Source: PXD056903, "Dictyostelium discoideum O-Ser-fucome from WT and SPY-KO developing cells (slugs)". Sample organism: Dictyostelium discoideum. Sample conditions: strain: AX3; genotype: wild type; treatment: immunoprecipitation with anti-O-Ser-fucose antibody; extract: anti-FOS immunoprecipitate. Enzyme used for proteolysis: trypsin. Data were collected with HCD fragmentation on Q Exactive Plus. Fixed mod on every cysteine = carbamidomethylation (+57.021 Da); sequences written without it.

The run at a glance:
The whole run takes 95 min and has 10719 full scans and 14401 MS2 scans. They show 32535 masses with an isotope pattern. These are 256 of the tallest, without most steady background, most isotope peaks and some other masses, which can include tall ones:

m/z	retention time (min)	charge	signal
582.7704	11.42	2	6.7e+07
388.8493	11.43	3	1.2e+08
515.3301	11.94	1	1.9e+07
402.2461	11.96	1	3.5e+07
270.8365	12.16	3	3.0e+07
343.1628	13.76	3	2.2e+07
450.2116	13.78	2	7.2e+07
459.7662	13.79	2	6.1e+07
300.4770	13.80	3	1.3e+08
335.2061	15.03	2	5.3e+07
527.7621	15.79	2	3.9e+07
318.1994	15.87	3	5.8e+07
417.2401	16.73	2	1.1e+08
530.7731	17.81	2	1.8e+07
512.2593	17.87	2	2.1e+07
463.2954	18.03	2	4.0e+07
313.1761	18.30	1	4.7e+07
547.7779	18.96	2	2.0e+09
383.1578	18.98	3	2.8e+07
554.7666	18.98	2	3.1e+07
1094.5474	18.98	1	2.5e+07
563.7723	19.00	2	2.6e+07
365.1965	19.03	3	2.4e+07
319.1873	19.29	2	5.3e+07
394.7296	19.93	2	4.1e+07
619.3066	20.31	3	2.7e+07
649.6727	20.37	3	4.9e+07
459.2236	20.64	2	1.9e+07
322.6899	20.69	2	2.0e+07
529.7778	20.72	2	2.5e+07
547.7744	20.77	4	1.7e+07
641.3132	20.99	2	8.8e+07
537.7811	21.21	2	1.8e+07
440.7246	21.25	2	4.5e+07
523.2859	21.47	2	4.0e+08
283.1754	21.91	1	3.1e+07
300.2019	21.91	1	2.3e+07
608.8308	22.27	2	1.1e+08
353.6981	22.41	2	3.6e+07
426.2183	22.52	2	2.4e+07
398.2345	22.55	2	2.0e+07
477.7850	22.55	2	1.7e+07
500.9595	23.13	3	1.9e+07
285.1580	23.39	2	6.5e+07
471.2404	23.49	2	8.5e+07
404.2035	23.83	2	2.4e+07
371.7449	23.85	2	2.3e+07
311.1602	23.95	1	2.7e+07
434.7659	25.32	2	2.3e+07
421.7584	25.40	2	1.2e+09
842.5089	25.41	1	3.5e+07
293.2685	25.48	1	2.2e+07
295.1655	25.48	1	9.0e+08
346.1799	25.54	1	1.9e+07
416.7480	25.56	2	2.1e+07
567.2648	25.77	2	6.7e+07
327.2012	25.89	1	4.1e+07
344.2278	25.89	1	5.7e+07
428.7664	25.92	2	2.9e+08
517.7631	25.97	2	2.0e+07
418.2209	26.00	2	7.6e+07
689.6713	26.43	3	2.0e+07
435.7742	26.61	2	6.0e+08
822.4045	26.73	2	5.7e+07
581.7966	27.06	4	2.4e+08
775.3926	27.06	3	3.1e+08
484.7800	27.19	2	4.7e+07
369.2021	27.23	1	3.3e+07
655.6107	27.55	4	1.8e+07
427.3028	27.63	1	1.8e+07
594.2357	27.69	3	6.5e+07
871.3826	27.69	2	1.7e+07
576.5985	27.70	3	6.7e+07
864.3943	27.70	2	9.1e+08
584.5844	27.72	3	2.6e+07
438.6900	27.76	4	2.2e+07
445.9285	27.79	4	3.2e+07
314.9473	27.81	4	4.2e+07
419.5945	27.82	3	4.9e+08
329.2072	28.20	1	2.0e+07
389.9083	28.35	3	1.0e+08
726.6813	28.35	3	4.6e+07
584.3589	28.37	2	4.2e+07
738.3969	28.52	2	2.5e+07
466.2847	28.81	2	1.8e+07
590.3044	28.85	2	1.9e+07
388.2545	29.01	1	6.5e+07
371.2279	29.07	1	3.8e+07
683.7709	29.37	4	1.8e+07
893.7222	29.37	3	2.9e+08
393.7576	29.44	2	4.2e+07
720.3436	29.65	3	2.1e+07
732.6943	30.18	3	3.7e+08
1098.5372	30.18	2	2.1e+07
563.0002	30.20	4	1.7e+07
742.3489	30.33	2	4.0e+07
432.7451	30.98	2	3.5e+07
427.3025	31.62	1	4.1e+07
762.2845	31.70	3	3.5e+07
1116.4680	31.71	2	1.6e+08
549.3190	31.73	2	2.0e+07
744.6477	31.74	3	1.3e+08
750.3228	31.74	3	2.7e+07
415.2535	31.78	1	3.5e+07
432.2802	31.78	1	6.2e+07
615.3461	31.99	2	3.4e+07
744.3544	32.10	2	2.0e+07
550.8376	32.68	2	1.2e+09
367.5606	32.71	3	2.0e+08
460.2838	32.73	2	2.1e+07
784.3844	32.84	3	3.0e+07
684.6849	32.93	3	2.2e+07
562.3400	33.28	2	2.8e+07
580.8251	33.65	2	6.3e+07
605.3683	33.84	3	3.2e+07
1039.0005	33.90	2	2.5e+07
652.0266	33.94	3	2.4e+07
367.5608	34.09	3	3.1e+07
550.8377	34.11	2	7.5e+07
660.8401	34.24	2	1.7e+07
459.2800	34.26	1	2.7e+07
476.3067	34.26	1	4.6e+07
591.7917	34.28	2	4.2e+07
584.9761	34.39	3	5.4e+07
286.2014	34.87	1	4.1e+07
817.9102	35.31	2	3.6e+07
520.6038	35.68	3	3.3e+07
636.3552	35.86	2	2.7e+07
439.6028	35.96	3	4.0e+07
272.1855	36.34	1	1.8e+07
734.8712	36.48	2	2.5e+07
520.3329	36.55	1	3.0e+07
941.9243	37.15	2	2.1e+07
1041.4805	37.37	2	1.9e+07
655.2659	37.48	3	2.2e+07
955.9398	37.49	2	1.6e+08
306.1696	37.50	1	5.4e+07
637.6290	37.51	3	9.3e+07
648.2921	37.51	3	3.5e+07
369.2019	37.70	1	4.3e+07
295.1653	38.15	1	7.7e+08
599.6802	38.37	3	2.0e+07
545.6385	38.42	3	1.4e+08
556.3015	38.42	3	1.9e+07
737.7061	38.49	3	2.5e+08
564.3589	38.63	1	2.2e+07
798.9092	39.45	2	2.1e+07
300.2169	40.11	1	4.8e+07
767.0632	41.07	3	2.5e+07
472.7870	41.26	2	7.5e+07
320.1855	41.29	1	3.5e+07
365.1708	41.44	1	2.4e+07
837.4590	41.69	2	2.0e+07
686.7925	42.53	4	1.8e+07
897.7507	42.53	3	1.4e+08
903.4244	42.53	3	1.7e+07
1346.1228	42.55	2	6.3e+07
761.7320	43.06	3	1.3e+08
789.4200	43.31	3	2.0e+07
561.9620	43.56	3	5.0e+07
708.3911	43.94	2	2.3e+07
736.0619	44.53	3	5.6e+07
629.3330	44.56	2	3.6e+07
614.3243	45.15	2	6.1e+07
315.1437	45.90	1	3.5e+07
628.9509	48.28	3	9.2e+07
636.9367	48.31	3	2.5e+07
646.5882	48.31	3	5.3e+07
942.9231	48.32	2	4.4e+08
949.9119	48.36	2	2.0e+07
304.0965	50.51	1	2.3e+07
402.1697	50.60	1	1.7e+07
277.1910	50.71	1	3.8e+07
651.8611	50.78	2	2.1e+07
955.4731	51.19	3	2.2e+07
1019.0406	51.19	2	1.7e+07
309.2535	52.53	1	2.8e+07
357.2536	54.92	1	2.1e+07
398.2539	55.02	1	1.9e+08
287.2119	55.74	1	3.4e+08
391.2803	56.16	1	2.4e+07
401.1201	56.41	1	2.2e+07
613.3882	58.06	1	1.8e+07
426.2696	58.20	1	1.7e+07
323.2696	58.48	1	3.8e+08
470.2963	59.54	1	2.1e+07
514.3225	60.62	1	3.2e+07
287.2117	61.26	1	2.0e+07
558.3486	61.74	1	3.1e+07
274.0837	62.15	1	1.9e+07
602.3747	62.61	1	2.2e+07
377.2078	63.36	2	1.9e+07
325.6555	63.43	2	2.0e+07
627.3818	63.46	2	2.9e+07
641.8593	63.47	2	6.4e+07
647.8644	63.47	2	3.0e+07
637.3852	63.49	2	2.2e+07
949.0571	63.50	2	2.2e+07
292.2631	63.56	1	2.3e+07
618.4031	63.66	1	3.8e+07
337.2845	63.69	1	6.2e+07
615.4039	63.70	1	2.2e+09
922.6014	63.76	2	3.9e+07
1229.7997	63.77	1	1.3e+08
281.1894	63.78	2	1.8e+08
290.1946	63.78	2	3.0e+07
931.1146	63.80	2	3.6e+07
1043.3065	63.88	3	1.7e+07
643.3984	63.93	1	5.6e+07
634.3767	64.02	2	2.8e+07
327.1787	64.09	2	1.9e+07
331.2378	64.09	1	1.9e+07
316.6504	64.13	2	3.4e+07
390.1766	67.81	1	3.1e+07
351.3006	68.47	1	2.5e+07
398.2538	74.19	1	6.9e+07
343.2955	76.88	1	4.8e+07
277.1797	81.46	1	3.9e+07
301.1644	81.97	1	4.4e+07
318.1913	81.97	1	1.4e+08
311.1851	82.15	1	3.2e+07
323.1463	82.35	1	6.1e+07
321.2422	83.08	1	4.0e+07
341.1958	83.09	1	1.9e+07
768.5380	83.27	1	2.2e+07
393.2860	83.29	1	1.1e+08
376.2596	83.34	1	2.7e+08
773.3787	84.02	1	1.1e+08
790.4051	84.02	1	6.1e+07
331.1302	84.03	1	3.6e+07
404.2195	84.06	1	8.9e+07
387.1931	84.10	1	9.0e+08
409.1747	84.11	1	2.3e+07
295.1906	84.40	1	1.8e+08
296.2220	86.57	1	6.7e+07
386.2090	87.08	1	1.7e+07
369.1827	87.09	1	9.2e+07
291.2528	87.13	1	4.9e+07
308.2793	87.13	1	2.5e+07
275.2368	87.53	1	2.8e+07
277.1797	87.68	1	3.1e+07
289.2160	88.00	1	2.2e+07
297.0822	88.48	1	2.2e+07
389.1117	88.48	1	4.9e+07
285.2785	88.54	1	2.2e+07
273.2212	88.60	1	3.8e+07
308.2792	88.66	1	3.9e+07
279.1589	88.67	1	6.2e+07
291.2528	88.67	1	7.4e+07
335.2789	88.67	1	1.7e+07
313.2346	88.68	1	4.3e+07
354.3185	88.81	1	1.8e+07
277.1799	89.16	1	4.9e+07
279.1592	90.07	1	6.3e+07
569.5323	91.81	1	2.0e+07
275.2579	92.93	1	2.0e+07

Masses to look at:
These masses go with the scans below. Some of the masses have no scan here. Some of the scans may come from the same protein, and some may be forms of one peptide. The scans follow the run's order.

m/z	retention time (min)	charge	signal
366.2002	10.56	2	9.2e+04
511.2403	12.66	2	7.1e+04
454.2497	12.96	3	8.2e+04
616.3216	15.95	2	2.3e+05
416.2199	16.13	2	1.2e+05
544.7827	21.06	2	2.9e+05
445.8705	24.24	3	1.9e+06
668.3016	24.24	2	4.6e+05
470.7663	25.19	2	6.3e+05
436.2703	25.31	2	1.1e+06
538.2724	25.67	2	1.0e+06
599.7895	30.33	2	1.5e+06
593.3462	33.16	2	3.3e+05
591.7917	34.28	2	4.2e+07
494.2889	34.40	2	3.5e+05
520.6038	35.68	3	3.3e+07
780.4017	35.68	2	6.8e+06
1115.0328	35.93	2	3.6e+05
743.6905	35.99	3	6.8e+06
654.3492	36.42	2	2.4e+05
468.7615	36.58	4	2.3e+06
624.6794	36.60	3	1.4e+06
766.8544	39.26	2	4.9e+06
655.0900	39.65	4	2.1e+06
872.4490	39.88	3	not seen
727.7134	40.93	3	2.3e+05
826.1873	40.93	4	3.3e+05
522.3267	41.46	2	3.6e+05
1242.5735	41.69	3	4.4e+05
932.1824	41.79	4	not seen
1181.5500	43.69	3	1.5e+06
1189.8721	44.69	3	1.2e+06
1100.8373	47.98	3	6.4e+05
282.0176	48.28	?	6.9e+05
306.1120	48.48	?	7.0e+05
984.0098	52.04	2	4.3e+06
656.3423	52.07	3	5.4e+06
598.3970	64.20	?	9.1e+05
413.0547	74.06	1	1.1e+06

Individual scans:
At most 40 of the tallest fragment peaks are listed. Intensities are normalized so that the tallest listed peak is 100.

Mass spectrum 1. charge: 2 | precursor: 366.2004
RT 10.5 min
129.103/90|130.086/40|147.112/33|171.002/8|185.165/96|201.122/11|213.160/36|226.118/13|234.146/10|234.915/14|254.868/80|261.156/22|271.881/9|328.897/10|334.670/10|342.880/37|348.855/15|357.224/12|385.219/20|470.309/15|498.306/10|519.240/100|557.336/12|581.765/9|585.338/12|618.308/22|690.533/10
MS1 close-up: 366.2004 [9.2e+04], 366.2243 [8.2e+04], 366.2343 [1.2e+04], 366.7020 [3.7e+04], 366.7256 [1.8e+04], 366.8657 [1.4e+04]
Assigned peaks: 147.112 (y1); 519.240 (y5); 618.308 (y6); 213.160 (b2); 129.103 (y1-H2O); 130.086 (y1-NH3); 201.122 (y2-NH3); 185.165 (a2)
Hits:
1) LVGDEAK 0.45
2) none of these 0.55
Source protein: Heat shock 70-related protein 5 (DDB_G0285709, Q54MR6), if the peptide is right

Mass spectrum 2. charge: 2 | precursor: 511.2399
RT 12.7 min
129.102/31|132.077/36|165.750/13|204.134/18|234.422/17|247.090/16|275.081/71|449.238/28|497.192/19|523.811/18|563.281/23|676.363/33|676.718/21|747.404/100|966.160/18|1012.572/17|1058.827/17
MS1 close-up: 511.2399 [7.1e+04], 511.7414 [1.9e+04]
Assigned peaks: 204.134 (y2); 449.238 (y5); 563.281 (y6); 676.363 (y7); 747.404 (y8); 275.081 (b2); 129.102 (y1-H2O); 247.090 (a2)
Hits:
1) NCALNTGSGK 0.99
Source protein: Discoidin-1 subunit B/C (dscC-1, P02887) (or a close relative)

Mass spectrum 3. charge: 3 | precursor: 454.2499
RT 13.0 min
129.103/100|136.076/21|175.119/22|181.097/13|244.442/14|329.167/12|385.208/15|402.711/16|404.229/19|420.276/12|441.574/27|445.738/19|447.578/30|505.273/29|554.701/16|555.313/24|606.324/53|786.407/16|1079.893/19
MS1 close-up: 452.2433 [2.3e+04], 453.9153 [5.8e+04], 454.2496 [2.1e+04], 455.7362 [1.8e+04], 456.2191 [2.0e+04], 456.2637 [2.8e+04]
Assigned peaks: 175.119 (y1); 404.229 (y3); 505.273 (y4); 606.324 (y5); 402.711 (y7^2+); 555.313 (b5); 786.407 (y7-H2O); 447.578 (p-H2O^3+)
Hits:
1) KVEPTPTTTTQR isolated at M+2 0.90
Source protein: Uncharacterized transmembrane protein DDB_G0282483 (DDB_G0282483, Q54SG3)

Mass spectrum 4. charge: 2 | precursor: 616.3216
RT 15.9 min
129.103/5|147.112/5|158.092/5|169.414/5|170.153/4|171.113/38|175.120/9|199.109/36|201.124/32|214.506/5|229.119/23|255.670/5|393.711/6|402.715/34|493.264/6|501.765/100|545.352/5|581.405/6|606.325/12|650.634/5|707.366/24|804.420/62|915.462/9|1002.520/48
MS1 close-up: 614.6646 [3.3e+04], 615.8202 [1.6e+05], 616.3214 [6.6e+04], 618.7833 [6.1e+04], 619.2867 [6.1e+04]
Assigned peaks: 175.120 (y1); 606.325 (y5); 707.366 (y6); 804.420 (y7); 402.715 (y7^2+); 1002.520 (y9); 501.765 (y9^2+); 229.119 (b2); 158.092 (y1-NH3); 393.711 (y7-H2O^2+); 201.124 (a2); 171.113 (int(PT-CO)); 199.109 (int(PT))
Hits:
1) VEPTPTTTTQR isolated at M+1 0.99
Source protein: Uncharacterized transmembrane protein DDB_G0282483 (DDB_G0282483, Q54SG3)

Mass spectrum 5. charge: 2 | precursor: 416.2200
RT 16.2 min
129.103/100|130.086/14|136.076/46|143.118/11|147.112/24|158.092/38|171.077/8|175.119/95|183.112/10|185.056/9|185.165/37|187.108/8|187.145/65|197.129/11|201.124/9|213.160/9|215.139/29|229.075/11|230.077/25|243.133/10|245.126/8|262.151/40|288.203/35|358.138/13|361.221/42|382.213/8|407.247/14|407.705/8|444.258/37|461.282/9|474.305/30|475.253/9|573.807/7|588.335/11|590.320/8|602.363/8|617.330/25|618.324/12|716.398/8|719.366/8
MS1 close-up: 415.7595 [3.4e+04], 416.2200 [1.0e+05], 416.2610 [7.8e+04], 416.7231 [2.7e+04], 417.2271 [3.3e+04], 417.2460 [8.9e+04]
Assigned peaks: 175.119 (y1); 262.151 (y2); 361.221 (y3); 474.305 (y4); 602.363 (y5); 230.077 (b2); 358.138 (b3); 158.092 (y1-NH3); 245.126 (y2-NH3); 407.705 (p-NH3^2+)
Hits:
1) DNQLVSR 0.99
Source protein: Heat shock 70-related protein 5 (DDB_G0285709, Q54MR6)

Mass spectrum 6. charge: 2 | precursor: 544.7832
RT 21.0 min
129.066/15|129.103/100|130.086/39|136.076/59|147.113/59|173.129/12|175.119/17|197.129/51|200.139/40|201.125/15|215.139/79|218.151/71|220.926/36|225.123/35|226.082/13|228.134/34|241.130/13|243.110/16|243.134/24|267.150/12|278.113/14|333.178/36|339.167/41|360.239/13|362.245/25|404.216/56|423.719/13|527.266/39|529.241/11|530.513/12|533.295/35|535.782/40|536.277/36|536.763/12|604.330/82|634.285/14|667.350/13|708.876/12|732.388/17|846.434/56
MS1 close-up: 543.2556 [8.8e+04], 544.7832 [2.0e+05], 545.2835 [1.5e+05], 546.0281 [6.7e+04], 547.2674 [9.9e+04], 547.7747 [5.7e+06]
Assigned peaks: 147.113 (y1); 218.151 (y2); 333.178 (y3); 404.216 (y4); 604.330 (y6); 732.388 (y7); 846.434 (y8); 423.719 (y8^2+); 243.134 (b2); 129.103 (y1-H2O); 130.086 (y1-NH3); 200.139 (y2-H2O); 201.125 (y2-NH3); 225.123 (b2-H2O); 339.167 (b3-H2O); 215.139 (a2); 535.782 (p-H2O^2+); 228.134 (int(LN)); 243.110 (int(NQ))
Hits:
1) ELNQSLADAK 0.99
Source protein: Uncharacterized protein (DDB_G0291175, Q54F09)

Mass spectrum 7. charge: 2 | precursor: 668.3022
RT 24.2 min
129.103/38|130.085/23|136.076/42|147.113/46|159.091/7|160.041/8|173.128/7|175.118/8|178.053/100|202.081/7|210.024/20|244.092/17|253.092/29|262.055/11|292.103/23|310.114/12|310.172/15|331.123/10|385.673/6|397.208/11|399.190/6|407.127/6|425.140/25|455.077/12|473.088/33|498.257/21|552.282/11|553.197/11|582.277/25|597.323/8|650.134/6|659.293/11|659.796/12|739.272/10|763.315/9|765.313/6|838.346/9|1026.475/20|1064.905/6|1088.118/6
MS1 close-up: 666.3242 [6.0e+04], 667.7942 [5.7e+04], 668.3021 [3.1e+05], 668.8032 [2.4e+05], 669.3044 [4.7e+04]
Assigned peaks: 147.113 (y1); 310.172 (y2); 397.208 (y3); 498.257 (y4); 597.323 (y5); 1026.475 (y8); 582.277 (y9^2+); 310.114 (b3); 425.140 (b4); 553.197 (b5); 739.272 (b6); 838.346 (b7); 129.103 (y1-H2O); 130.085 (y1-NH3); 292.103 (b3-H2O); 407.127 (b4-H2O); 659.293 (p-H2O^2+); 659.796 (p-NH3^2+); 244.092 (int(DQ)); 253.092 (int(DH)); 136.076 (Y immonium); 159.091 (W immonium)
Hits:
1) GDHDQWVTSYK 0.99
Source protein: Discoidin-1 subunit B/C (dscC-1, P02887) (or a close relative)

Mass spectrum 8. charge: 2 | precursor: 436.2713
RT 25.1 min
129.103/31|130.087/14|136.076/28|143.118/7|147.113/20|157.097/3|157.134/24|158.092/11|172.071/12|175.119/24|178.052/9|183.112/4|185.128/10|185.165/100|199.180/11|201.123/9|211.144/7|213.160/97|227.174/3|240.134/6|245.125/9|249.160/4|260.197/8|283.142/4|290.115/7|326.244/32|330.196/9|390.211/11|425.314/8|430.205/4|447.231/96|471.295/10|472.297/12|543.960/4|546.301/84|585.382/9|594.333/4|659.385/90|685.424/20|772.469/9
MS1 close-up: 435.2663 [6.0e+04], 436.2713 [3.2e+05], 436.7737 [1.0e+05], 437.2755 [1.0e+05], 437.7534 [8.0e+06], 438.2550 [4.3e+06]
Assigned peaks: 175.119 (y1); 390.211 (y4); 447.231 (y5); 546.301 (y6); 659.385 (y7); 330.196 (y7^2+); 772.469 (y8); 213.160 (b2); 326.244 (b3); 425.314 (b4); 158.092 (y1-NH3); 245.125 (y2-NH3); 430.205 (y5-NH3); 185.165 (a2); 129.103 (int(VG-CO)); 157.097 (int(VG)); 199.180 (int(LL-CO)); 227.174 (int(LL))
Hits:
1) VLLVGGASR 0.99
Source protein: Heat shock 70-related protein 5 (DDB_G0285709, Q54MR6)

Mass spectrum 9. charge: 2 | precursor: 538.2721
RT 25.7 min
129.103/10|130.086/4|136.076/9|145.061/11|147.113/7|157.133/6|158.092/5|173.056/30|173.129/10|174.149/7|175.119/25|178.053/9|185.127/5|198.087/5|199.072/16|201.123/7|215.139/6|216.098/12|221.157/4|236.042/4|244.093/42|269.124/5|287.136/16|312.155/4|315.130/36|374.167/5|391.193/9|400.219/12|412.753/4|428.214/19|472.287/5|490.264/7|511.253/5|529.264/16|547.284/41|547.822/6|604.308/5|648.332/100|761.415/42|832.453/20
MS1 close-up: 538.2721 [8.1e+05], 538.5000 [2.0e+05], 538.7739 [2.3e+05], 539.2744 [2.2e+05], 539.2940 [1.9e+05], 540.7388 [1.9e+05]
Assigned peaks: 175.119 (y1); 391.193 (y3); 490.264 (y4); 547.284 (y5); 648.332 (y6); 761.415 (y7); 832.453 (y8); 173.056 (b2); 244.093 (b3); 315.130 (b4); 428.214 (b5); 529.264 (b6); 158.092 (y1-NH3); 374.167 (y3-NH3); 511.253 (b6-H2O); 145.061 (a2); 216.098 (a3); 287.136 (a4); 400.219 (a5); 157.133 (int(AI-CO)); 173.129 (int(VT-CO)); 185.127 (int(AI)); 201.123 (int(VT)); 215.139 (int(IT))
Hits:
1) N(deam)GAAITGVTDR 0.99
Source protein: Discoidin-1 subunit B/C (dscC-1, P02887) (or a close relative)

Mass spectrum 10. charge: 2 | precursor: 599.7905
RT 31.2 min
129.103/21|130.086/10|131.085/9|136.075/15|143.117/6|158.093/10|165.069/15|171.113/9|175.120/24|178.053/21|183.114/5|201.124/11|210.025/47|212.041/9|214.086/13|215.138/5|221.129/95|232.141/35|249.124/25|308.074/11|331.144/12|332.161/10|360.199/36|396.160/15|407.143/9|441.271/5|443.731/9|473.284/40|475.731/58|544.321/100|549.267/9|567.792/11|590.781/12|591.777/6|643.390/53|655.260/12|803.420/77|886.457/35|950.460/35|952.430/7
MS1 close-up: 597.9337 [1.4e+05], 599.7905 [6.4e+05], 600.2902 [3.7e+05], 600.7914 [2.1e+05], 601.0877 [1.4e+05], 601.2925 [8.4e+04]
Assigned peaks: 175.120 (y1); 232.141 (y2); 360.199 (y3); 473.284 (y4); 544.321 (y5); 643.390 (y6); 803.420 (y7); 950.460 (y8); 475.731 (y8^2+); 549.267 (y9^2+); 249.124 (b2); 396.160 (b3); 655.260 (b5); 158.093 (y1-NH3); 886.457 (y8-CH4SO); 443.731 (y8-CH4SO^2+); 332.161 (b3-CH4SO); 221.129 (a2); 567.792 (p-CH4SO^2+); 590.781 (p-H2O^2+); 143.117 (int(VA-CO)); 171.113 (int(VA)); 308.074 (int(M(ox)C)); 331.144 (int(CVA)); 407.143 (int(M(ox)CV))
Hits:
1) TFM(ox)CVALQGR 0.99
Source protein: Discoidin-1 subunit B/C (dscC-1, P02887) (or a close relative)

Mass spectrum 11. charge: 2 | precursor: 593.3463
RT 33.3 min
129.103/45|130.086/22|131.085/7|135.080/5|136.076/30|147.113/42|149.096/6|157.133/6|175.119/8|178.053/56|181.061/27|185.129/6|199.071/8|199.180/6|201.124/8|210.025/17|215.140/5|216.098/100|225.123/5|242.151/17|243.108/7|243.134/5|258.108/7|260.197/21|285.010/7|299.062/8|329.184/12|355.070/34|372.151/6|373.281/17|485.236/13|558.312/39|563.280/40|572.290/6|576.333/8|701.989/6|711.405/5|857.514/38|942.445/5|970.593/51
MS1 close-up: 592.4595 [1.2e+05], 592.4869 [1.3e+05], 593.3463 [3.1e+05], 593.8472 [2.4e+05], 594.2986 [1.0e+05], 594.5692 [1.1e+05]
Assigned peaks: 147.113 (y1); 260.197 (y2); 373.281 (y3); 857.514 (y7); 970.593 (y8); 216.098 (b2); 329.184 (b3); 129.103 (y1-H2O); 130.086 (y1-NH3); 199.071 (b2-NH3); 215.140 (int(EL-CO)); 225.123 (int(EL-H2O)); 242.151 (int(QL)); 243.108 (int(NQ)); 243.134 (int(EL)); 258.108 (int(QE)); 372.151 (int(NQE)); 485.236 (int(LNQE))
Hits:
1) SQLNQELLLK 0.99
Source protein: Uncharacterized protein (DDB_G0291175, Q54F09)

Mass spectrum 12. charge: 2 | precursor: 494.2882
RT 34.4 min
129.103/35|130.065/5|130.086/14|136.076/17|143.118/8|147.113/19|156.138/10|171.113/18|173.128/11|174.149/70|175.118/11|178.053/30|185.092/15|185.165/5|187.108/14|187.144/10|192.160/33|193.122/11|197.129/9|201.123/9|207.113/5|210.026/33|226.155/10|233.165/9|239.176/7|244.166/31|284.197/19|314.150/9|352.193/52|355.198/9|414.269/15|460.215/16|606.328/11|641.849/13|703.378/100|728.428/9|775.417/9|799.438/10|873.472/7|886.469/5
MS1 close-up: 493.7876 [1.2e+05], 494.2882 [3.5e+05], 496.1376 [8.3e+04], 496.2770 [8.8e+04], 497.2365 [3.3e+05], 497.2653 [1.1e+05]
Assigned peaks: 147.113 (y1); 244.166 (y2); 606.328 (y5); 703.378 (y6); 352.193 (y6^2+); 171.113 (b2); 284.197 (b3); 129.103 (y1-H2O); 130.086 (y1-NH3); 226.155 (y2-H2O); 355.198 (y3-NH3); 799.438 (y7-NH3); 143.118 (a2); 185.092 (int(PS))
Hits:
1) IGIPSFQPK isolated at M+1 0.99
Source protein: Uncharacterized protein (DDB_G0291175, Q54F09)

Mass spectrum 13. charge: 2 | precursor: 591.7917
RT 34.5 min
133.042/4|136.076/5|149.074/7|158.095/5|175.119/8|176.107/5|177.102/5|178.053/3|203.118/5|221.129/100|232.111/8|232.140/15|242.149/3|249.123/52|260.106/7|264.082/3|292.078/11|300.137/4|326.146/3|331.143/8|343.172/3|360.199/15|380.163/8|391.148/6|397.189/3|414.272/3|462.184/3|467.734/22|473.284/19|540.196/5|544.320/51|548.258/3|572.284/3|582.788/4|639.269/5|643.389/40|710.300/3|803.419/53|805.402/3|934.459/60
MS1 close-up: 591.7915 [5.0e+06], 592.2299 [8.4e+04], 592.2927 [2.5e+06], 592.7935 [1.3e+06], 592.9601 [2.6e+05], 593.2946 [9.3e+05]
Against scan 10, the neutral mass is about 16.00 Da lighter. The peaks in common include that scan's b2, y1, y2, y3, y4, y5, y6 and y7. Moved by the same mass, divided by the ion's charge: that scan's b3 to 380.163, b5 to 639.269, y8 to 934.459, y8^2+ to 467.734.
Assigned peaks: 175.119 (y1); 232.140 (y2); 360.199 (y3); 473.284 (y4); 544.320 (y5); 643.389 (y6); 803.419 (y7); 934.459 (y8); 467.734 (y8^2+); 249.123 (b2); 380.163 (b3); 540.196 (b4); 639.269 (b5); 710.300 (b6); 158.095 (y1-NH3); 343.172 (y3-NH3); 221.129 (a2); 582.788 (p-H2O^2+); 232.111 (int(CV-CO)); 242.149 (int(LQ)); 260.106 (int(CV)); 264.082 (int(MC-CO)); 292.078 (int(MC)); 331.143 (int(CVA)); 391.148 (int(MCV)); 462.184 (int(MCVA)); 133.042 (C(cam) immonium)
Hits:
1) TFMCVALQGR 0.99
Source protein: Discoidin-1 subunit B/C (dscC-1, P02887) (or a close relative)

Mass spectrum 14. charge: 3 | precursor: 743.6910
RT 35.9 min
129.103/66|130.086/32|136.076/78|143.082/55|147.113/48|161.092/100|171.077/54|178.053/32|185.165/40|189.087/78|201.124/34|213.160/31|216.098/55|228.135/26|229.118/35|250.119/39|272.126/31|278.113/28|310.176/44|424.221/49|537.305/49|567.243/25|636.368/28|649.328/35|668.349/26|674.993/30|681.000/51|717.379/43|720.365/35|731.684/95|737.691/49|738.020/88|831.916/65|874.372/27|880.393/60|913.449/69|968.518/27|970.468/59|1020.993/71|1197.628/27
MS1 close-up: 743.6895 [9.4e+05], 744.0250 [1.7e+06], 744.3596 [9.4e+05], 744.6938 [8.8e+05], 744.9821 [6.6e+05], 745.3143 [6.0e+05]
Assigned peaks: 147.113 (y1); 310.176 (y2); 424.221 (y3); 537.305 (y4); 636.368 (y5); 968.518 (y8); 1197.628 (y10); 717.379 (y12^2+); 831.916 (y14^2+); 913.449 (y15^2+); 970.468 (y16^2+); 1020.993 (y17^2+); 681.000 (y17^3+); 189.087 (b2); 567.243 (b5); 129.103 (y1-H2O); 130.086 (y1-NH3); 171.077 (b2-H2O); 272.126 (b3-H2O); 161.092 (a2); 737.691 (p-H2O^3+); 738.020 (p-NH3^3+); 185.165 (int(VL-CO)); 213.160 (int(VL)); 216.098 (int(TN)); 228.135 (int(LN)); 250.119 (int(NY-CO)); 278.113 (int(NY)); 136.076 (Y immonium)
Hits:
1) TSTNYNDVHTQFNAVLNYK 0.99
Source protein: Discoidin-1 subunit B/C (dscC-1, P02887)

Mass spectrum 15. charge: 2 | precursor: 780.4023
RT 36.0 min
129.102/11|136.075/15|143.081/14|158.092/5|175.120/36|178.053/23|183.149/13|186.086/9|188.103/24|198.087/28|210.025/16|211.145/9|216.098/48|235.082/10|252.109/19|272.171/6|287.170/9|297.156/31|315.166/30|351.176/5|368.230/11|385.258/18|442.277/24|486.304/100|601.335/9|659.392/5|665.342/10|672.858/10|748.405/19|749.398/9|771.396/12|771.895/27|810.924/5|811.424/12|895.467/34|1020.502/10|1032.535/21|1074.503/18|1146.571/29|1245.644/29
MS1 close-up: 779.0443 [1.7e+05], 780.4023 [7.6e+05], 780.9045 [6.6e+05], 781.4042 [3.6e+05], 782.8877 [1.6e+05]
Assigned peaks: 175.120 (y1); 385.258 (y3); 486.304 (y4); 601.335 (y5); 748.405 (y6); 895.467 (y7); 1032.535 (y8); 1146.571 (y9); 1245.644 (y10); 672.858 (y11^2+); 216.098 (b2); 315.166 (b3); 665.342 (b6); 1074.503 (b9); 158.092 (y1-NH3); 368.230 (y3-NH3); 198.087 (b2-H2O); 297.156 (b3-H2O); 188.103 (a2); 287.170 (a3); 771.396 (p-H2O^2+); 771.895 (p-NH3^2+); 183.149 (int(PI-CO)); 211.145 (int(PI)); 252.109 (int(NH)); 351.176 (int(VNH))
Hits:
1) NTVVNHFFDTPIR 0.99
Source protein: Discoidin-1 subunit B/C (dscC-1, P02887) (or a close relative)

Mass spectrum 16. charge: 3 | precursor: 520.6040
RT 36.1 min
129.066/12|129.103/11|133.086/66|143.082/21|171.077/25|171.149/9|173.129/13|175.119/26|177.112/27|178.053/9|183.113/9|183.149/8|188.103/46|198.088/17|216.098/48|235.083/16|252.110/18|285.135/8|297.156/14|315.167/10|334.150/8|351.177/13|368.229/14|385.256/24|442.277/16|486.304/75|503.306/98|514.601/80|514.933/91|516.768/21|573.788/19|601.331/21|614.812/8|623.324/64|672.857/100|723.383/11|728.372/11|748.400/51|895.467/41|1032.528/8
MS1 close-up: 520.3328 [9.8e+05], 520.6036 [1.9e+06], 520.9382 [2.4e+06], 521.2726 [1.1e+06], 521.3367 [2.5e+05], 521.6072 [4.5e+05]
The same neutral mass as scan 15, in a different charge state and at about the same time. Recurring here: that scan's y1, y3, y4, y5, y6, y7, y8 and y11^2+.
Assigned peaks: 175.119 (y1); 385.256 (y3); 486.304 (y4); 601.331 (y5); 748.400 (y6); 895.467 (y7); 1032.528 (y8); 516.768 (y8^2+); 573.788 (y9^2+); 623.324 (y10^2+); 672.857 (y11^2+); 723.383 (y12^2+); 216.098 (b2); 315.167 (b3); 368.229 (y3-NH3); 614.812 (y10-NH3^2+); 198.088 (b2-H2O); 297.156 (b3-H2O); 188.103 (a2); 514.601 (p-H2O^3+); 514.933 (p-NH3^3+); 252.110 (int(NH)); 285.135 (int(HF)); 351.177 (int(VNH))
Hits:
1) NTVVNHFFDTPIR 0.99
Source protein: Discoidin-1 subunit B/C (dscC-1, P02887) (or a close relative)

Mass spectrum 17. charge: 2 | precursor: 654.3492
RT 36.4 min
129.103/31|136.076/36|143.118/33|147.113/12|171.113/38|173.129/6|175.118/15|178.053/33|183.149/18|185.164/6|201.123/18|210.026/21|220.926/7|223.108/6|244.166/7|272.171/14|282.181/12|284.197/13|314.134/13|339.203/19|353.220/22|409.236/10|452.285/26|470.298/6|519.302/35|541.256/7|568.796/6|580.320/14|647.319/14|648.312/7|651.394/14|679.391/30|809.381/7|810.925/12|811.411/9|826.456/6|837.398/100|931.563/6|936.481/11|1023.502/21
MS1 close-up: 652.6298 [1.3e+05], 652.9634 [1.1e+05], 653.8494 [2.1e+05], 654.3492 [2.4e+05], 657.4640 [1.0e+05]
Assigned peaks: 147.113 (y1); 837.398 (y7); 1023.502 (y9); 568.796 (y10^2+); 171.113 (b2); 284.197 (b3); 470.298 (b5); 129.103 (y1-H2O); 353.220 (b4-H2O); 452.285 (b5-H2O); 143.118 (a2); 314.134 (int(PTD))
Hits:
1) AVISVPTDFTEK isolated at M+1 0.90
Source protein: Heat shock 70-related protein 5 (DDB_G0285709, Q54MR6)

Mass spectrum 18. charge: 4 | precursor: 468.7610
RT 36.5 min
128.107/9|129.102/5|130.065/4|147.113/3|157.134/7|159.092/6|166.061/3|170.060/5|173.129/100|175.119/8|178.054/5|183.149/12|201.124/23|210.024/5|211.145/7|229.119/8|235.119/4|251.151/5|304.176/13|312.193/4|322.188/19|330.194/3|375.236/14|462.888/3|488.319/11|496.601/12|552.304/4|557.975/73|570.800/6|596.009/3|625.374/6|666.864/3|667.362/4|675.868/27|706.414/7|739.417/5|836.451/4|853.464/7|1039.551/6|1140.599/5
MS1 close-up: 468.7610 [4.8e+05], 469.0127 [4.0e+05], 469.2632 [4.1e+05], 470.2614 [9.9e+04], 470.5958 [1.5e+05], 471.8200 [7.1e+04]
Assigned peaks: 175.119 (y1); 375.236 (y3); 488.319 (y4); 625.374 (y5); 739.417 (y6); 853.464 (y7); 1039.551 (y8); 1140.599 (y9); 570.800 (y9^2+); 675.868 (y11^2+); 496.601 (y12^3+); 836.451 (y14^2+); 557.975 (y14^3+); 201.124 (b2); 666.864 (y11-H2O^2+); 173.129 (a2); 183.149 (int(PL-CO)); 211.145 (int(PL)); 235.119 (int(HP)); 251.151 (int(IH)); 312.193 (int(PLT)); 322.188 (int(AIH)); 159.092 (W immonium); 667.362 (y11-H2O^2+ isotope)
Hits:
1) SIAIHPLTWNNHISLR 0.99
Source protein: Discoidin-1 subunit B/C (dscC-1, P02887) (or a close relative)

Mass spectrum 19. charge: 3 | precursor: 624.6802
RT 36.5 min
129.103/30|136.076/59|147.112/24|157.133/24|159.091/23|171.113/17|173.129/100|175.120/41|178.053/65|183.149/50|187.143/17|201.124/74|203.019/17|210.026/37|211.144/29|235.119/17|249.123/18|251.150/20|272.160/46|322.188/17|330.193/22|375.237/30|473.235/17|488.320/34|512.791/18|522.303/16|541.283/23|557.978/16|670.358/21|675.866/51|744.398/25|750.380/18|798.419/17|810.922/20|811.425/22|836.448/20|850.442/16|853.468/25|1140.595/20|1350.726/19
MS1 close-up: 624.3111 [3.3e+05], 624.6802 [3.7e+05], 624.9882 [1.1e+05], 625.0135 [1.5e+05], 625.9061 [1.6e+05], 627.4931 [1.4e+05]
The same neutral mass as scan 18, in a different charge state and at about the same time. Shared peaks include scan 18's y1, y3, y4, y7, y9, y11^2+, y14^2+ and y14^3+.
Assigned peaks: 175.120 (y1); 375.237 (y3); 488.320 (y4); 853.468 (y7); 1140.595 (y9); 1350.726 (y11); 675.866 (y11^2+); 744.398 (y12^2+); 836.448 (y14^2+); 557.978 (y14^3+); 201.124 (b2); 272.160 (b3); 522.303 (b5); 173.129 (a2); 183.149 (int(PL-CO)); 211.144 (int(PL)); 235.119 (int(HP)); 251.150 (int(IH)); 322.188 (int(AIH)); 159.091 (W immonium)
Hits:
1) SIAIHPLTWNNHISLR 0.99
Source protein: Discoidin-1 subunit B/C (dscC-1, P02887) (or a close relative)

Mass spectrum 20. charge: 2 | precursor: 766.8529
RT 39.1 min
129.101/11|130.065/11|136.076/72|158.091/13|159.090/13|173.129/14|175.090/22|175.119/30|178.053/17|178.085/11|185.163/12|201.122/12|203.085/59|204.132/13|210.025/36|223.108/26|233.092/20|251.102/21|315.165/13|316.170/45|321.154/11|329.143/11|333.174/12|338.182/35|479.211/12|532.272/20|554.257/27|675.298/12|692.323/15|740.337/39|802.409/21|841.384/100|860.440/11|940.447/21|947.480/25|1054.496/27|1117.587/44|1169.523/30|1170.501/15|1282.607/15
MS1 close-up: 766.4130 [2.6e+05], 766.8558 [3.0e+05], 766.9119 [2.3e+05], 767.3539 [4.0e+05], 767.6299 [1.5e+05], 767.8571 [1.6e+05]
Assigned peaks: 175.119 (y1); 338.182 (y2); 554.257 (y4); 740.337 (y5); 841.384 (y6); 940.447 (y7); 1054.496 (y8); 1169.523 (y9); 1282.607 (y10); 251.102 (b2); 479.211 (b4); 692.323 (b6); 158.091 (y1-NH3); 321.154 (y2-NH3); 233.092 (b2-H2O); 675.298 (b6-NH3); 223.108 (a2); 173.129 (int(SL-CO)); 201.122 (int(SL)); 315.165 (int(NVT)); 329.143 (int(DNV)); 136.076 (Y immonium); 159.090 (W immonium)
Hits:
1) YSLDNVTWSEYR 0.99
Source protein: Discoidin-1 subunit B/C (dscC-1, P02887) (or a close relative)

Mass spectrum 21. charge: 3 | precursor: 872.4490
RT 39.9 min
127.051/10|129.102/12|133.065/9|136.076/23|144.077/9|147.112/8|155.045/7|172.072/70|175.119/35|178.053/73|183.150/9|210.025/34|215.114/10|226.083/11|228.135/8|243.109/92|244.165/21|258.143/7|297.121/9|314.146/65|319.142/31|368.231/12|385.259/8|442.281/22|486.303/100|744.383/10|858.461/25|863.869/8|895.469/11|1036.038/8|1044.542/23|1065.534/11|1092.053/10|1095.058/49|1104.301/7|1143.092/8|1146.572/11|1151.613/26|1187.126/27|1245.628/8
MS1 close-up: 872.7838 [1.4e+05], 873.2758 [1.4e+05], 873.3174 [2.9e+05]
Against scan 16, the neutral mass is about 1055.53 Da heavier. The peaks in common include scan 16's y1, y3, y4 and y7. Moved by the same mass, divided by the ion's charge: scan 16's y8^2+ to 1044.542 (y18^2+ here).
Assigned peaks: 175.119 (y1); 385.259 (y3); 486.303 (y4); 895.469 (y7); 1146.572 (y9); 1245.628 (y10); 858.461 (y14^2+); 1044.542 (y18^2+); 1095.058 (y19^2+); 1151.613 (y20^2+); 1187.126 (y21^2+); 172.072 (b2); 243.109 (b3); 314.146 (b4); 1065.534 (b20^2+); 368.231 (y3-NH3); 1036.038 (y18-NH3^2+); 1143.092 (y20-NH3^2+); 155.045 (b2-NH3); 226.083 (b3-NH3); 297.121 (b4-NH3); 144.077 (a2); 215.114 (a3); 258.143 (int(TGV))
Hits:
1) NGAAITGVTDRNTVVNHFFDTPIR 0.99
Source protein: Discoidin-1 subunit B/C (dscC-1, P02887) (or a close relative)

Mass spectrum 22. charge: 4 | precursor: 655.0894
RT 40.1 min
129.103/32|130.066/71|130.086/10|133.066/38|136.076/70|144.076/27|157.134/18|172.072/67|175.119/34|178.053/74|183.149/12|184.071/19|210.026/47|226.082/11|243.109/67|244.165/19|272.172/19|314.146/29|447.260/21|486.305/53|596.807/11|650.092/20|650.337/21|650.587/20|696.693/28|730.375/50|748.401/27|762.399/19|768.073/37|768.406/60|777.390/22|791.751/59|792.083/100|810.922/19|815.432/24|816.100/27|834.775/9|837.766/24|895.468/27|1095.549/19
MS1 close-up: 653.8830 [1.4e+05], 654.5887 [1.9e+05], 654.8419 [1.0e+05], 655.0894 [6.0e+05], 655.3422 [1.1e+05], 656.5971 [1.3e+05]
Assigned peaks: 175.119 (y1); 486.305 (y4); 748.401 (y6); 895.468 (y7); 696.693 (y18^3+); 730.375 (y19^3+); 768.073 (y20^3+); 791.751 (y21^3+); 815.432 (y22^3+); 172.072 (b2); 243.109 (b3); 314.146 (b4); 226.082 (b3-NH3); 144.076 (a2); 650.092 (p-H2O^4+); 650.337 (p-NH3^4+); 650.587 (p-NH3^4+ isotope); 768.406 (y20^3+ isotope); 792.083 (y21^3+ isotope)
Hits:
1) NGAAITGVTDRNTVVNHFFDTPIR isolated at M+2 0.80
2) NGAAITGVTDRN(deam)TVVNHFFDTPIR isolated at M+1 0.05
3) none of these 0.15
Either deamidation, or the instrument picked a heavier isotope.
Source protein: Discoidin-1 subunit B/C (dscC-1, P02887) (or a close relative)

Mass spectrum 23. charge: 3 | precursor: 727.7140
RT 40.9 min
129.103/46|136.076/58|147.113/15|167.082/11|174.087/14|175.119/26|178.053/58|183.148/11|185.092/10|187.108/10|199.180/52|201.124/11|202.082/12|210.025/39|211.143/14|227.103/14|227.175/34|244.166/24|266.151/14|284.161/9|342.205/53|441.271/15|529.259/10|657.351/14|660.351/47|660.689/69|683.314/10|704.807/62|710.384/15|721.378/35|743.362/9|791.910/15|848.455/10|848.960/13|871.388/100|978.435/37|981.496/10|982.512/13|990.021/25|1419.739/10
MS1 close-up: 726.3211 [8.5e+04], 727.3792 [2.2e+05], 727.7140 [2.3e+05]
Assigned peaks: 147.113 (y1); 1419.739 (y12); 710.384 (y12^2+); 791.910 (y13^2+); 848.455 (y14^2+); 990.021 (y17^2+); 660.351 (y17^3+); 202.082 (b2); 129.103 (y1-H2O); 981.496 (y17-NH3^2+); 743.362 (b7-H2O); 174.087 (a2); 721.378 (p-H2O^3+); 266.151 (int(PSV-H2O)); 284.161 (int(PSV)); 136.076 (Y immonium); 660.689 (y17^3+ isotope); 848.960 (y14^2+ isotope)
Hits:
1) NSPSVLYPIINTNEFDKTK isolated at M+1 0.85
2) none of these 0.15
Source protein: Alpha-1,3/1,6-mannosyltransferase ALG2 (alg2, Q7KWM5)

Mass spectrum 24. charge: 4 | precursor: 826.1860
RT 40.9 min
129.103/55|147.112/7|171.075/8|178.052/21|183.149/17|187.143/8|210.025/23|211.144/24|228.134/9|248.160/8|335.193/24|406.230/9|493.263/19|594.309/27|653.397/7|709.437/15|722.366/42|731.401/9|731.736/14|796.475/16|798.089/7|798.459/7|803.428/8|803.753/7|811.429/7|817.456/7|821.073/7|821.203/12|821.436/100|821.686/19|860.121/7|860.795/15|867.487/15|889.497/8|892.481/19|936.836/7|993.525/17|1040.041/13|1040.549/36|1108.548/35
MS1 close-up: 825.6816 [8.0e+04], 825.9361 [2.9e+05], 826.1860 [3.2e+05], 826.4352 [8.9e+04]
Assigned peaks: 147.112 (y1); 248.160 (y2); 335.193 (y3); 406.230 (y4); 493.263 (y5); 594.309 (y6); 722.366 (y7); 821.436 (y8); 892.481 (y9); 993.525 (y10); 1108.548 (y11); 653.397 (b6); 867.487 (b8); 1040.041 (b19^2+); 731.401 (b20^3+); 803.428 (b22^3+); 860.121 (b24^3+); 129.103 (y1-H2O); 183.149 (int(PI-CO)); 211.144 (int(PI)); 228.134 (int(NL)); 731.736 (b20^3+ isotope); 1040.549 (b19^2+ isotope)
Hits:
1) NTKPIVVDIDDKPLLDTSNLDTAVQTSASTK isolated at M+2 0.85
2) none of these 0.15
Source protein: Uncharacterized transmembrane protein DDB_G0282483 (DDB_G0282483, Q54SG3)

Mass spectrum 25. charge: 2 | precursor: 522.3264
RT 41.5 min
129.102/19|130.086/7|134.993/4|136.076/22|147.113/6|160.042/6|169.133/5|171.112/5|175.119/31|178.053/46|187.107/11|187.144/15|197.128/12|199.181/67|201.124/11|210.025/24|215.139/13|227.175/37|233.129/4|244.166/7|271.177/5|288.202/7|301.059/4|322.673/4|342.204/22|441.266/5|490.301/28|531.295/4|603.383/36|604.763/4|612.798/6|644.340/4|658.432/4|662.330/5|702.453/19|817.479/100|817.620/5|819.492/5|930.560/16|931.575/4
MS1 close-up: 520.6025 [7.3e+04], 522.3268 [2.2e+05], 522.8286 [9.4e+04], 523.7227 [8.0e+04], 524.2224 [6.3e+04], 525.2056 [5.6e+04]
Assigned peaks: 175.119 (y1); 288.202 (y2); 490.301 (y4); 603.383 (y5); 702.453 (y6); 817.479 (y7); 930.560 (y8); 227.175 (b2); 342.204 (b3); 441.266 (b4); 271.177 (y2-NH3); 199.181 (a2); 187.144 (int(LT-CO)); 197.128 (int(LT-H2O)); 215.139 (int(LT))
Hits:
1) ILDVLTTIR 0.99
Source protein: Ubiquitin conjugating enzyme E2 B (ubcB, Q94490)

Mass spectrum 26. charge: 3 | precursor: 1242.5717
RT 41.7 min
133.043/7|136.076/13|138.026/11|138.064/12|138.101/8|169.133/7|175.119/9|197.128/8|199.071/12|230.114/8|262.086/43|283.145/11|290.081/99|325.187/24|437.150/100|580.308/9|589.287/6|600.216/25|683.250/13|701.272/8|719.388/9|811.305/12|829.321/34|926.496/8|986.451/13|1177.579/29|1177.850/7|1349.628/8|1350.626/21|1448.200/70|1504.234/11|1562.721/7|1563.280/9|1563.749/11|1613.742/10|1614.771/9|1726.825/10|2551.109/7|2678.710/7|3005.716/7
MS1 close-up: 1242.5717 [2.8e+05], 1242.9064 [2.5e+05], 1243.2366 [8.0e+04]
Assigned peaks: 175.119 (y1); 719.388 (y7); 1177.579 (y11); 589.287 (y11^2+); 1349.628 (y13); 1613.742 (y15); 1726.825 (y16); 1448.200 (y28^2+); 290.081 (b2); 437.150 (b3); 600.216 (b4); 701.272 (b5); 829.321 (b6); 683.250 (b5-H2O); 811.305 (b6-H2O); 133.043 (a1); 262.086 (a2); 169.133 (int(PV-CO)); 197.128 (int(PV)); 230.114 (int(TQ)); 325.187 (int(QPV)); 136.076 (Y immonium); 1350.626 (y13 isotope)
Hits:
1) CEFYTQPVQSSVTQVGADIYTGDNCALNTGSGKR isolated at M+2 0.90
Source protein: Discoidin-1 subunit B/C (dscC-1, P02887) (or a close relative)

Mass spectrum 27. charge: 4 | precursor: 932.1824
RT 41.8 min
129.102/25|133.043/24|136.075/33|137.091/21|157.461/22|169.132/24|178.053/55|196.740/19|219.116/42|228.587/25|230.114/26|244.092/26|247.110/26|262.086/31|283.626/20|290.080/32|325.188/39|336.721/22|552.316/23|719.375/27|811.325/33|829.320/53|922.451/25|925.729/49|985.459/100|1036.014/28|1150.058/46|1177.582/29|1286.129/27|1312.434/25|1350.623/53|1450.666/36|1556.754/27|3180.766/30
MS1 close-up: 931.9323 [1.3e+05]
Assigned peaks: 719.375 (y7); 1177.582 (y11); 1450.666 (y14); 985.459 (y19^2+); 1286.129 (y25^2+); 290.080 (b2); 829.320 (b6); 133.043 (a1); 262.086 (a2); 244.092 (int(GAD)); 325.188 (int(QPV)); 136.075 (Y immonium)
Hits:
1) CEFYTQPVQSSVTQVGADIYTGDNCALNTGSGKR isolated at M+2 0.60
2) none of these 0.40
Source protein: Discoidin-1 subunit B/C (dscC-1, P02887) (or a close relative), if the peptide is right

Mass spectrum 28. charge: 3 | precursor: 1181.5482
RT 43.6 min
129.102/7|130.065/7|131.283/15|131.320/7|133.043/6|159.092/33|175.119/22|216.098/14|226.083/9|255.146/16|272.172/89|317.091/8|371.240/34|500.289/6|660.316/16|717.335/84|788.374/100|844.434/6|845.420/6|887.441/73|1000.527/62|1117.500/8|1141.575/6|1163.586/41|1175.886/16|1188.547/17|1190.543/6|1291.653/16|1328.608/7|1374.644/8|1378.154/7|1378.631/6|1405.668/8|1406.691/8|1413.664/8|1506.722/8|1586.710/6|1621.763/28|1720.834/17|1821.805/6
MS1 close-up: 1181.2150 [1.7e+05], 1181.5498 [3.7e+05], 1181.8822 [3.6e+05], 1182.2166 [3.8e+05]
Assigned peaks: 175.119 (y1); 272.172 (y2); 371.240 (y3); 500.289 (y4); 660.316 (y5); 717.335 (y6); 788.374 (y7); 887.441 (y8); 1000.527 (y9); 1163.586 (y10); 1291.653 (y11); 1506.722 (y13); 1621.763 (y14); 1720.834 (y15); 1117.500 (b11); 1188.547 (b12); 1374.644 (b13); 1821.805 (b17); 255.146 (y2-NH3); 216.098 (int(TN)); 133.043 (C(cam) immonium); 159.092 (W immonium)
Hits:
1) NKGTNTIDGSEAWCSSIVDTNQYIVAGCEVPR isolated at M+1 0.98
Source protein: Discoidin-1 subunit B/C (dscC-1, P02887) (or a close relative)

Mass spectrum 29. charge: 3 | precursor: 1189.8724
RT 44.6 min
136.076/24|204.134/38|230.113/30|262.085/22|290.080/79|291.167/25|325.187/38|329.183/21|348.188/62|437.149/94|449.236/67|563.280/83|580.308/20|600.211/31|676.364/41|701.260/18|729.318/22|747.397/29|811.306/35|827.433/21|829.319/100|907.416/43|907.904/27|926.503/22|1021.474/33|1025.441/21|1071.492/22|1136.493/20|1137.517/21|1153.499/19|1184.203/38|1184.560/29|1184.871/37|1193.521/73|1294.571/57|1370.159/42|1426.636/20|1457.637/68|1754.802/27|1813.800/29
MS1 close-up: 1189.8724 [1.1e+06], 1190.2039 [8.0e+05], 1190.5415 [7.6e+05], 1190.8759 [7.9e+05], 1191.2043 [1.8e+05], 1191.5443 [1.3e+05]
Compared with scan 2, the neutral mass is about 2546.13 Da heavier. Recurring here: scan 2's y2, y5, y6, y7 and y8.
Assigned peaks: 204.134 (y2); 291.167 (y3); 348.188 (y4); 449.236 (y5); 563.280 (y6); 676.364 (y7); 747.397 (y8); 1021.474 (y10); 1136.493 (y11); 1193.521 (y12); 1294.571 (y13); 1457.637 (y14); 729.318 (y14^2+); 1813.800 (y18); 1071.492 (y21^2+); 1370.159 (y27^2+); 290.080 (b2); 437.149 (b3); 600.211 (b4); 701.260 (b5); 829.319 (b6); 1025.441 (b8); 1153.499 (b9); 1426.636 (b12); 1754.802 (b15); 811.306 (b6-H2O); 262.085 (a2); 1184.203 (p-NH3^3+); 230.113 (int(TQ)); 325.187 (int(QPV)); 329.183 (int(VTQ)); 136.076 (Y immonium)
Hits:
1) CEFYTQPVQSSVTQVGADIYTGDNCALNTGSGK 0.99
Source protein: Discoidin-1 subunit B/C (dscC-1, P02887) (or a close relative)

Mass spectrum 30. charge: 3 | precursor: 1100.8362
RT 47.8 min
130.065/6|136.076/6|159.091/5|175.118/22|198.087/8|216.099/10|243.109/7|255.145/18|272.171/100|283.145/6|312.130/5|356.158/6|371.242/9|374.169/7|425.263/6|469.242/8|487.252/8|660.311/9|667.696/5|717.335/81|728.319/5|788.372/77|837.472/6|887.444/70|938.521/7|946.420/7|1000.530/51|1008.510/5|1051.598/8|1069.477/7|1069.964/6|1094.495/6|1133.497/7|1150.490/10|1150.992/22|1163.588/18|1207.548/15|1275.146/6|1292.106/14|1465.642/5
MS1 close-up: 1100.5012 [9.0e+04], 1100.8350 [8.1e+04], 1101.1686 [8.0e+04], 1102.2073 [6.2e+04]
Assigned peaks: 175.118 (y1); 272.171 (y2); 371.242 (y3); 660.311 (y5); 717.335 (y6); 788.372 (y7); 887.444 (y8); 1000.530 (y9); 1163.588 (y10); 374.169 (b4); 487.252 (b5); 946.420 (b10); 255.145 (y2-NH3); 356.158 (b4-H2O); 469.242 (b5-H2O); 728.319 (b8-H2O); 1094.495 (p-H2O^3+); 198.087 (int(TN-H2O)); 216.099 (int(TN)); 243.109 (int(NQ)); 136.076 (Y immonium); 159.091 (W immonium)
Hits:
1) GTNTIDGSEAWCSSIVDTNQYIVAGCEVPR isolated at M+1 0.85
2) none of these 0.15
Source protein: Discoidin-1 subunit B/C (dscC-1, P02887) (or a close relative)

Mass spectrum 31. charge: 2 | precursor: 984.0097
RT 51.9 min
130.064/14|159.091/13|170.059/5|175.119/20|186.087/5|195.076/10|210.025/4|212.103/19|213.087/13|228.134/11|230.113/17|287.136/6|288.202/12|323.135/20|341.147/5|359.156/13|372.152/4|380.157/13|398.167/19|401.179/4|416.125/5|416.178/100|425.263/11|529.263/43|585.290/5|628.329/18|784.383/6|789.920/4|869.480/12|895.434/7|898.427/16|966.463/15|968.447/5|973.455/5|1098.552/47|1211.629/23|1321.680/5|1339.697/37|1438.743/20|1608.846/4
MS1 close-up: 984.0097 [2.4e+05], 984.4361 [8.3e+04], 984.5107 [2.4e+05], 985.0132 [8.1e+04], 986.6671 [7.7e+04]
Assigned peaks: 175.119 (y1); 288.202 (y2); 425.263 (y3); 585.290 (y4); 784.383 (y6); 898.427 (y7); 1098.552 (y9); 1211.629 (y10); 1339.697 (y11); 1438.743 (y12); 1608.846 (y14); 359.156 (b3); 416.178 (b4); 529.263 (b5); 628.329 (b6); 869.480 (b8); 968.447 (y8-NH3); 1321.680 (y11-H2O); 213.087 (b2-H2O); 341.147 (b3-H2O); 398.167 (b4-H2O); 186.087 (int(QG)); 212.103 (int(TQ-H2O)); 228.134 (int(VQ)); 230.113 (int(TQ)); 287.136 (int(TQG)); 401.179 (int(SNAQ))
Hits:
1) (ac)-STQGLVQLISNAQCHLR 0.99
Source protein: Discoidin-1 subunit B/C (dscC-1, P02887)

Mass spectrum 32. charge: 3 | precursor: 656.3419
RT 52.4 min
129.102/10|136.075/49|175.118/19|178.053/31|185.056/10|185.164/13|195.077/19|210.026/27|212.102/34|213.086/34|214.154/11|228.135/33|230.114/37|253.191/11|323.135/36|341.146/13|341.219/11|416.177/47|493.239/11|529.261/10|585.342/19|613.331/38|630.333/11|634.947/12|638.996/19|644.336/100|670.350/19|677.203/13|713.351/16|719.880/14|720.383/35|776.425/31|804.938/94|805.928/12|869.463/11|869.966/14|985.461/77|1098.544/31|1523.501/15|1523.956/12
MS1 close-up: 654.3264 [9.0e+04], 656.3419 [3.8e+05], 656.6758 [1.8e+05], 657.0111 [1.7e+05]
Same neutral mass as scan 31, in a different charge state. The peaks in common include that scan's b4, b5, b8, y1 and y9.
Assigned peaks: 175.118 (y1); 713.351 (y5); 985.461 (y8); 493.239 (y8^2+); 1098.544 (y9); 670.350 (y11^2+); 719.880 (y12^2+); 776.425 (y13^2+); 804.938 (y14^2+); 613.331 (y16^3+); 416.177 (b4); 529.261 (b5); 869.463 (b8); 213.086 (b2-H2O); 341.146 (b3-H2O); 212.102 (int(TQ-H2O)); 228.135 (int(VQ)); 230.114 (int(TQ)); 341.219 (int(LVQ))
Hits:
1) (ac)-STQGLVQLISNAQCHLR 0.99
Source protein: Discoidin-1 subunit B/C (dscC-1, P02887)

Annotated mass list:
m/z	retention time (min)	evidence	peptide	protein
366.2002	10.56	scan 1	LVGDEAK (only a guess)	DDB_G0285709, if the peptide is right
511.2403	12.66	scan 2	NCALNTGSGK	dscC-1 (or a close relative)
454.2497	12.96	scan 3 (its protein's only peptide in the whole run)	KVEPTPTTTTQR isolated at M+2	DDB_G0282483 (rests on one peptide)
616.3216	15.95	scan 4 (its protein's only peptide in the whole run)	VEPTPTTTTQR isolated at M+1	DDB_G0282483 (rests on one peptide)
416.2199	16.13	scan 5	DNQLVSR	DDB_G0285709
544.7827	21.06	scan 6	ELNQSLADAK	Uncharacterized protein (Q54F09)
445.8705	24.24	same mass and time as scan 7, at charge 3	GDHDQWVTSYK	dscC-1 (or a close relative)
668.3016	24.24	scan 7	GDHDQWVTSYK	dscC-1 (or a close relative)
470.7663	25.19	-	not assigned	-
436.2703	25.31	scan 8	VLLVGGASR	DDB_G0285709
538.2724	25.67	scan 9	N(deam)GAAITGVTDR	dscC-1 (or a close relative)
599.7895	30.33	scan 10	TFM(ox)CVALQGR	dscC-1 (or a close relative)
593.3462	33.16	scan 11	SQLNQELLLK	Uncharacterized protein (Q54F09)
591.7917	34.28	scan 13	TFMCVALQGR	dscC-1 (or a close relative)
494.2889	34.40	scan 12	IGIPSFQPK isolated at M+1	Uncharacterized protein (Q54F09)
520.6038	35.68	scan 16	NTVVNHFFDTPIR	dscC-1 (or a close relative)
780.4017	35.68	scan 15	NTVVNHFFDTPIR	dscC-1 (or a close relative)
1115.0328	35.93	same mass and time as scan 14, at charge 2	TSTNYNDVHTQFNAVLNYK	dscC-1
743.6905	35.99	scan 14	TSTNYNDVHTQFNAVLNYK	dscC-1
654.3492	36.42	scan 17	AVISVPTDFTEK isolated at M+1	DDB_G0285709
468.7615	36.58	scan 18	SIAIHPLTWNNHISLR	dscC-1 (or a close relative)
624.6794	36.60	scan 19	SIAIHPLTWNNHISLR	dscC-1 (or a close relative)
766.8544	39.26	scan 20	YSLDNVTWSEYR	dscC-1 (or a close relative)
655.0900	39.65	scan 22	NGAAITGVTDRNTVVNHFFDTPIR isolated at M+2 (uncertain)	dscC-1 (or a close relative)
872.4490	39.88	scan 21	NGAAITGVTDRNTVVNHFFDTPIR	dscC-1 (or a close relative)
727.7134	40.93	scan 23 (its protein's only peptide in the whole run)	NSPSVLYPIINTNEFDKTK isolated at M+1	alg2 (rests on one peptide)
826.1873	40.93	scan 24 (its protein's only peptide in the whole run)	NTKPIVVDIDDKPLLDTSNLDTAVQTSASTK isolated at M+2	DDB_G0282483 (rests on one peptide)
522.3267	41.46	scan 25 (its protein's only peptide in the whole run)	ILDVLTTIR	ubcB (rests on one peptide)
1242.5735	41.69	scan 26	CEFYTQPVQSSVTQVGADIYTGDNCALNTGSGKR isolated at M+2	dscC-1 (or a close relative)
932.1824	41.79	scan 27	CEFYTQPVQSSVTQVGADIYTGDNCALNTGSGKR isolated at M+2 (uncertain)	dscC-1 (or a close relative), if the peptide is right
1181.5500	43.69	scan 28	NKGTNTIDGSEAWCSSIVDTNQYIVAGCEVPR isolated at M+1	dscC-1 (or a close relative)
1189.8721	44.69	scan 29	CEFYTQPVQSSVTQVGADIYTGDNCALNTGSGK	dscC-1 (or a close relative)
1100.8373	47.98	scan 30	GTNTIDGSEAWCSSIVDTNQYIVAGCEVPR isolated at M+1	dscC-1 (or a close relative)
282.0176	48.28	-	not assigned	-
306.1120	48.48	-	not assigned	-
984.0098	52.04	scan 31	(ac)-STQGLVQLISNAQCHLR	dscC-1
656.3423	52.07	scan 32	(ac)-STQGLVQLISNAQCHLR	dscC-1
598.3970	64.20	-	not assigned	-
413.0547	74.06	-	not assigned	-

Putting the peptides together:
- Scans 2, 7, 9, 10, 13, 14, 15, 16, 18, 19, 20, 21, 22, 26, 28, 29, 30, 31 and 32: 14 peptides of Discoidin-1 subunit B/C (dscC-1, P02887). These scans cover residues 2-90, 93-128 and 131-180 of its 253 residues. 12 of the peptides could also come from a close relative. Scan 27 may belong here too.
- Scans 3, 4 and 24: 3 peptides of Uncharacterized transmembrane protein DDB_G0282483 (DDB_G0282483, Q54SG3). These scans cover residues 11-41 and 222-233 of its 375 residues.
- Scans 5, 8 and 17: 3 peptides of Heat shock 70-related protein 5 (DDB_G0285709, Q54MR6). These scans cover residues 146-157, 346-354 and 476-482 of its 517 residues. Scan 1 may belong here too.
- Scans 6, 11 and 12: 3 peptides of Uncharacterized protein (DDB_G0291175, Q54F09). These scans cover residues 127-135, 725-734 and 1006-1015 of its 1033 residues.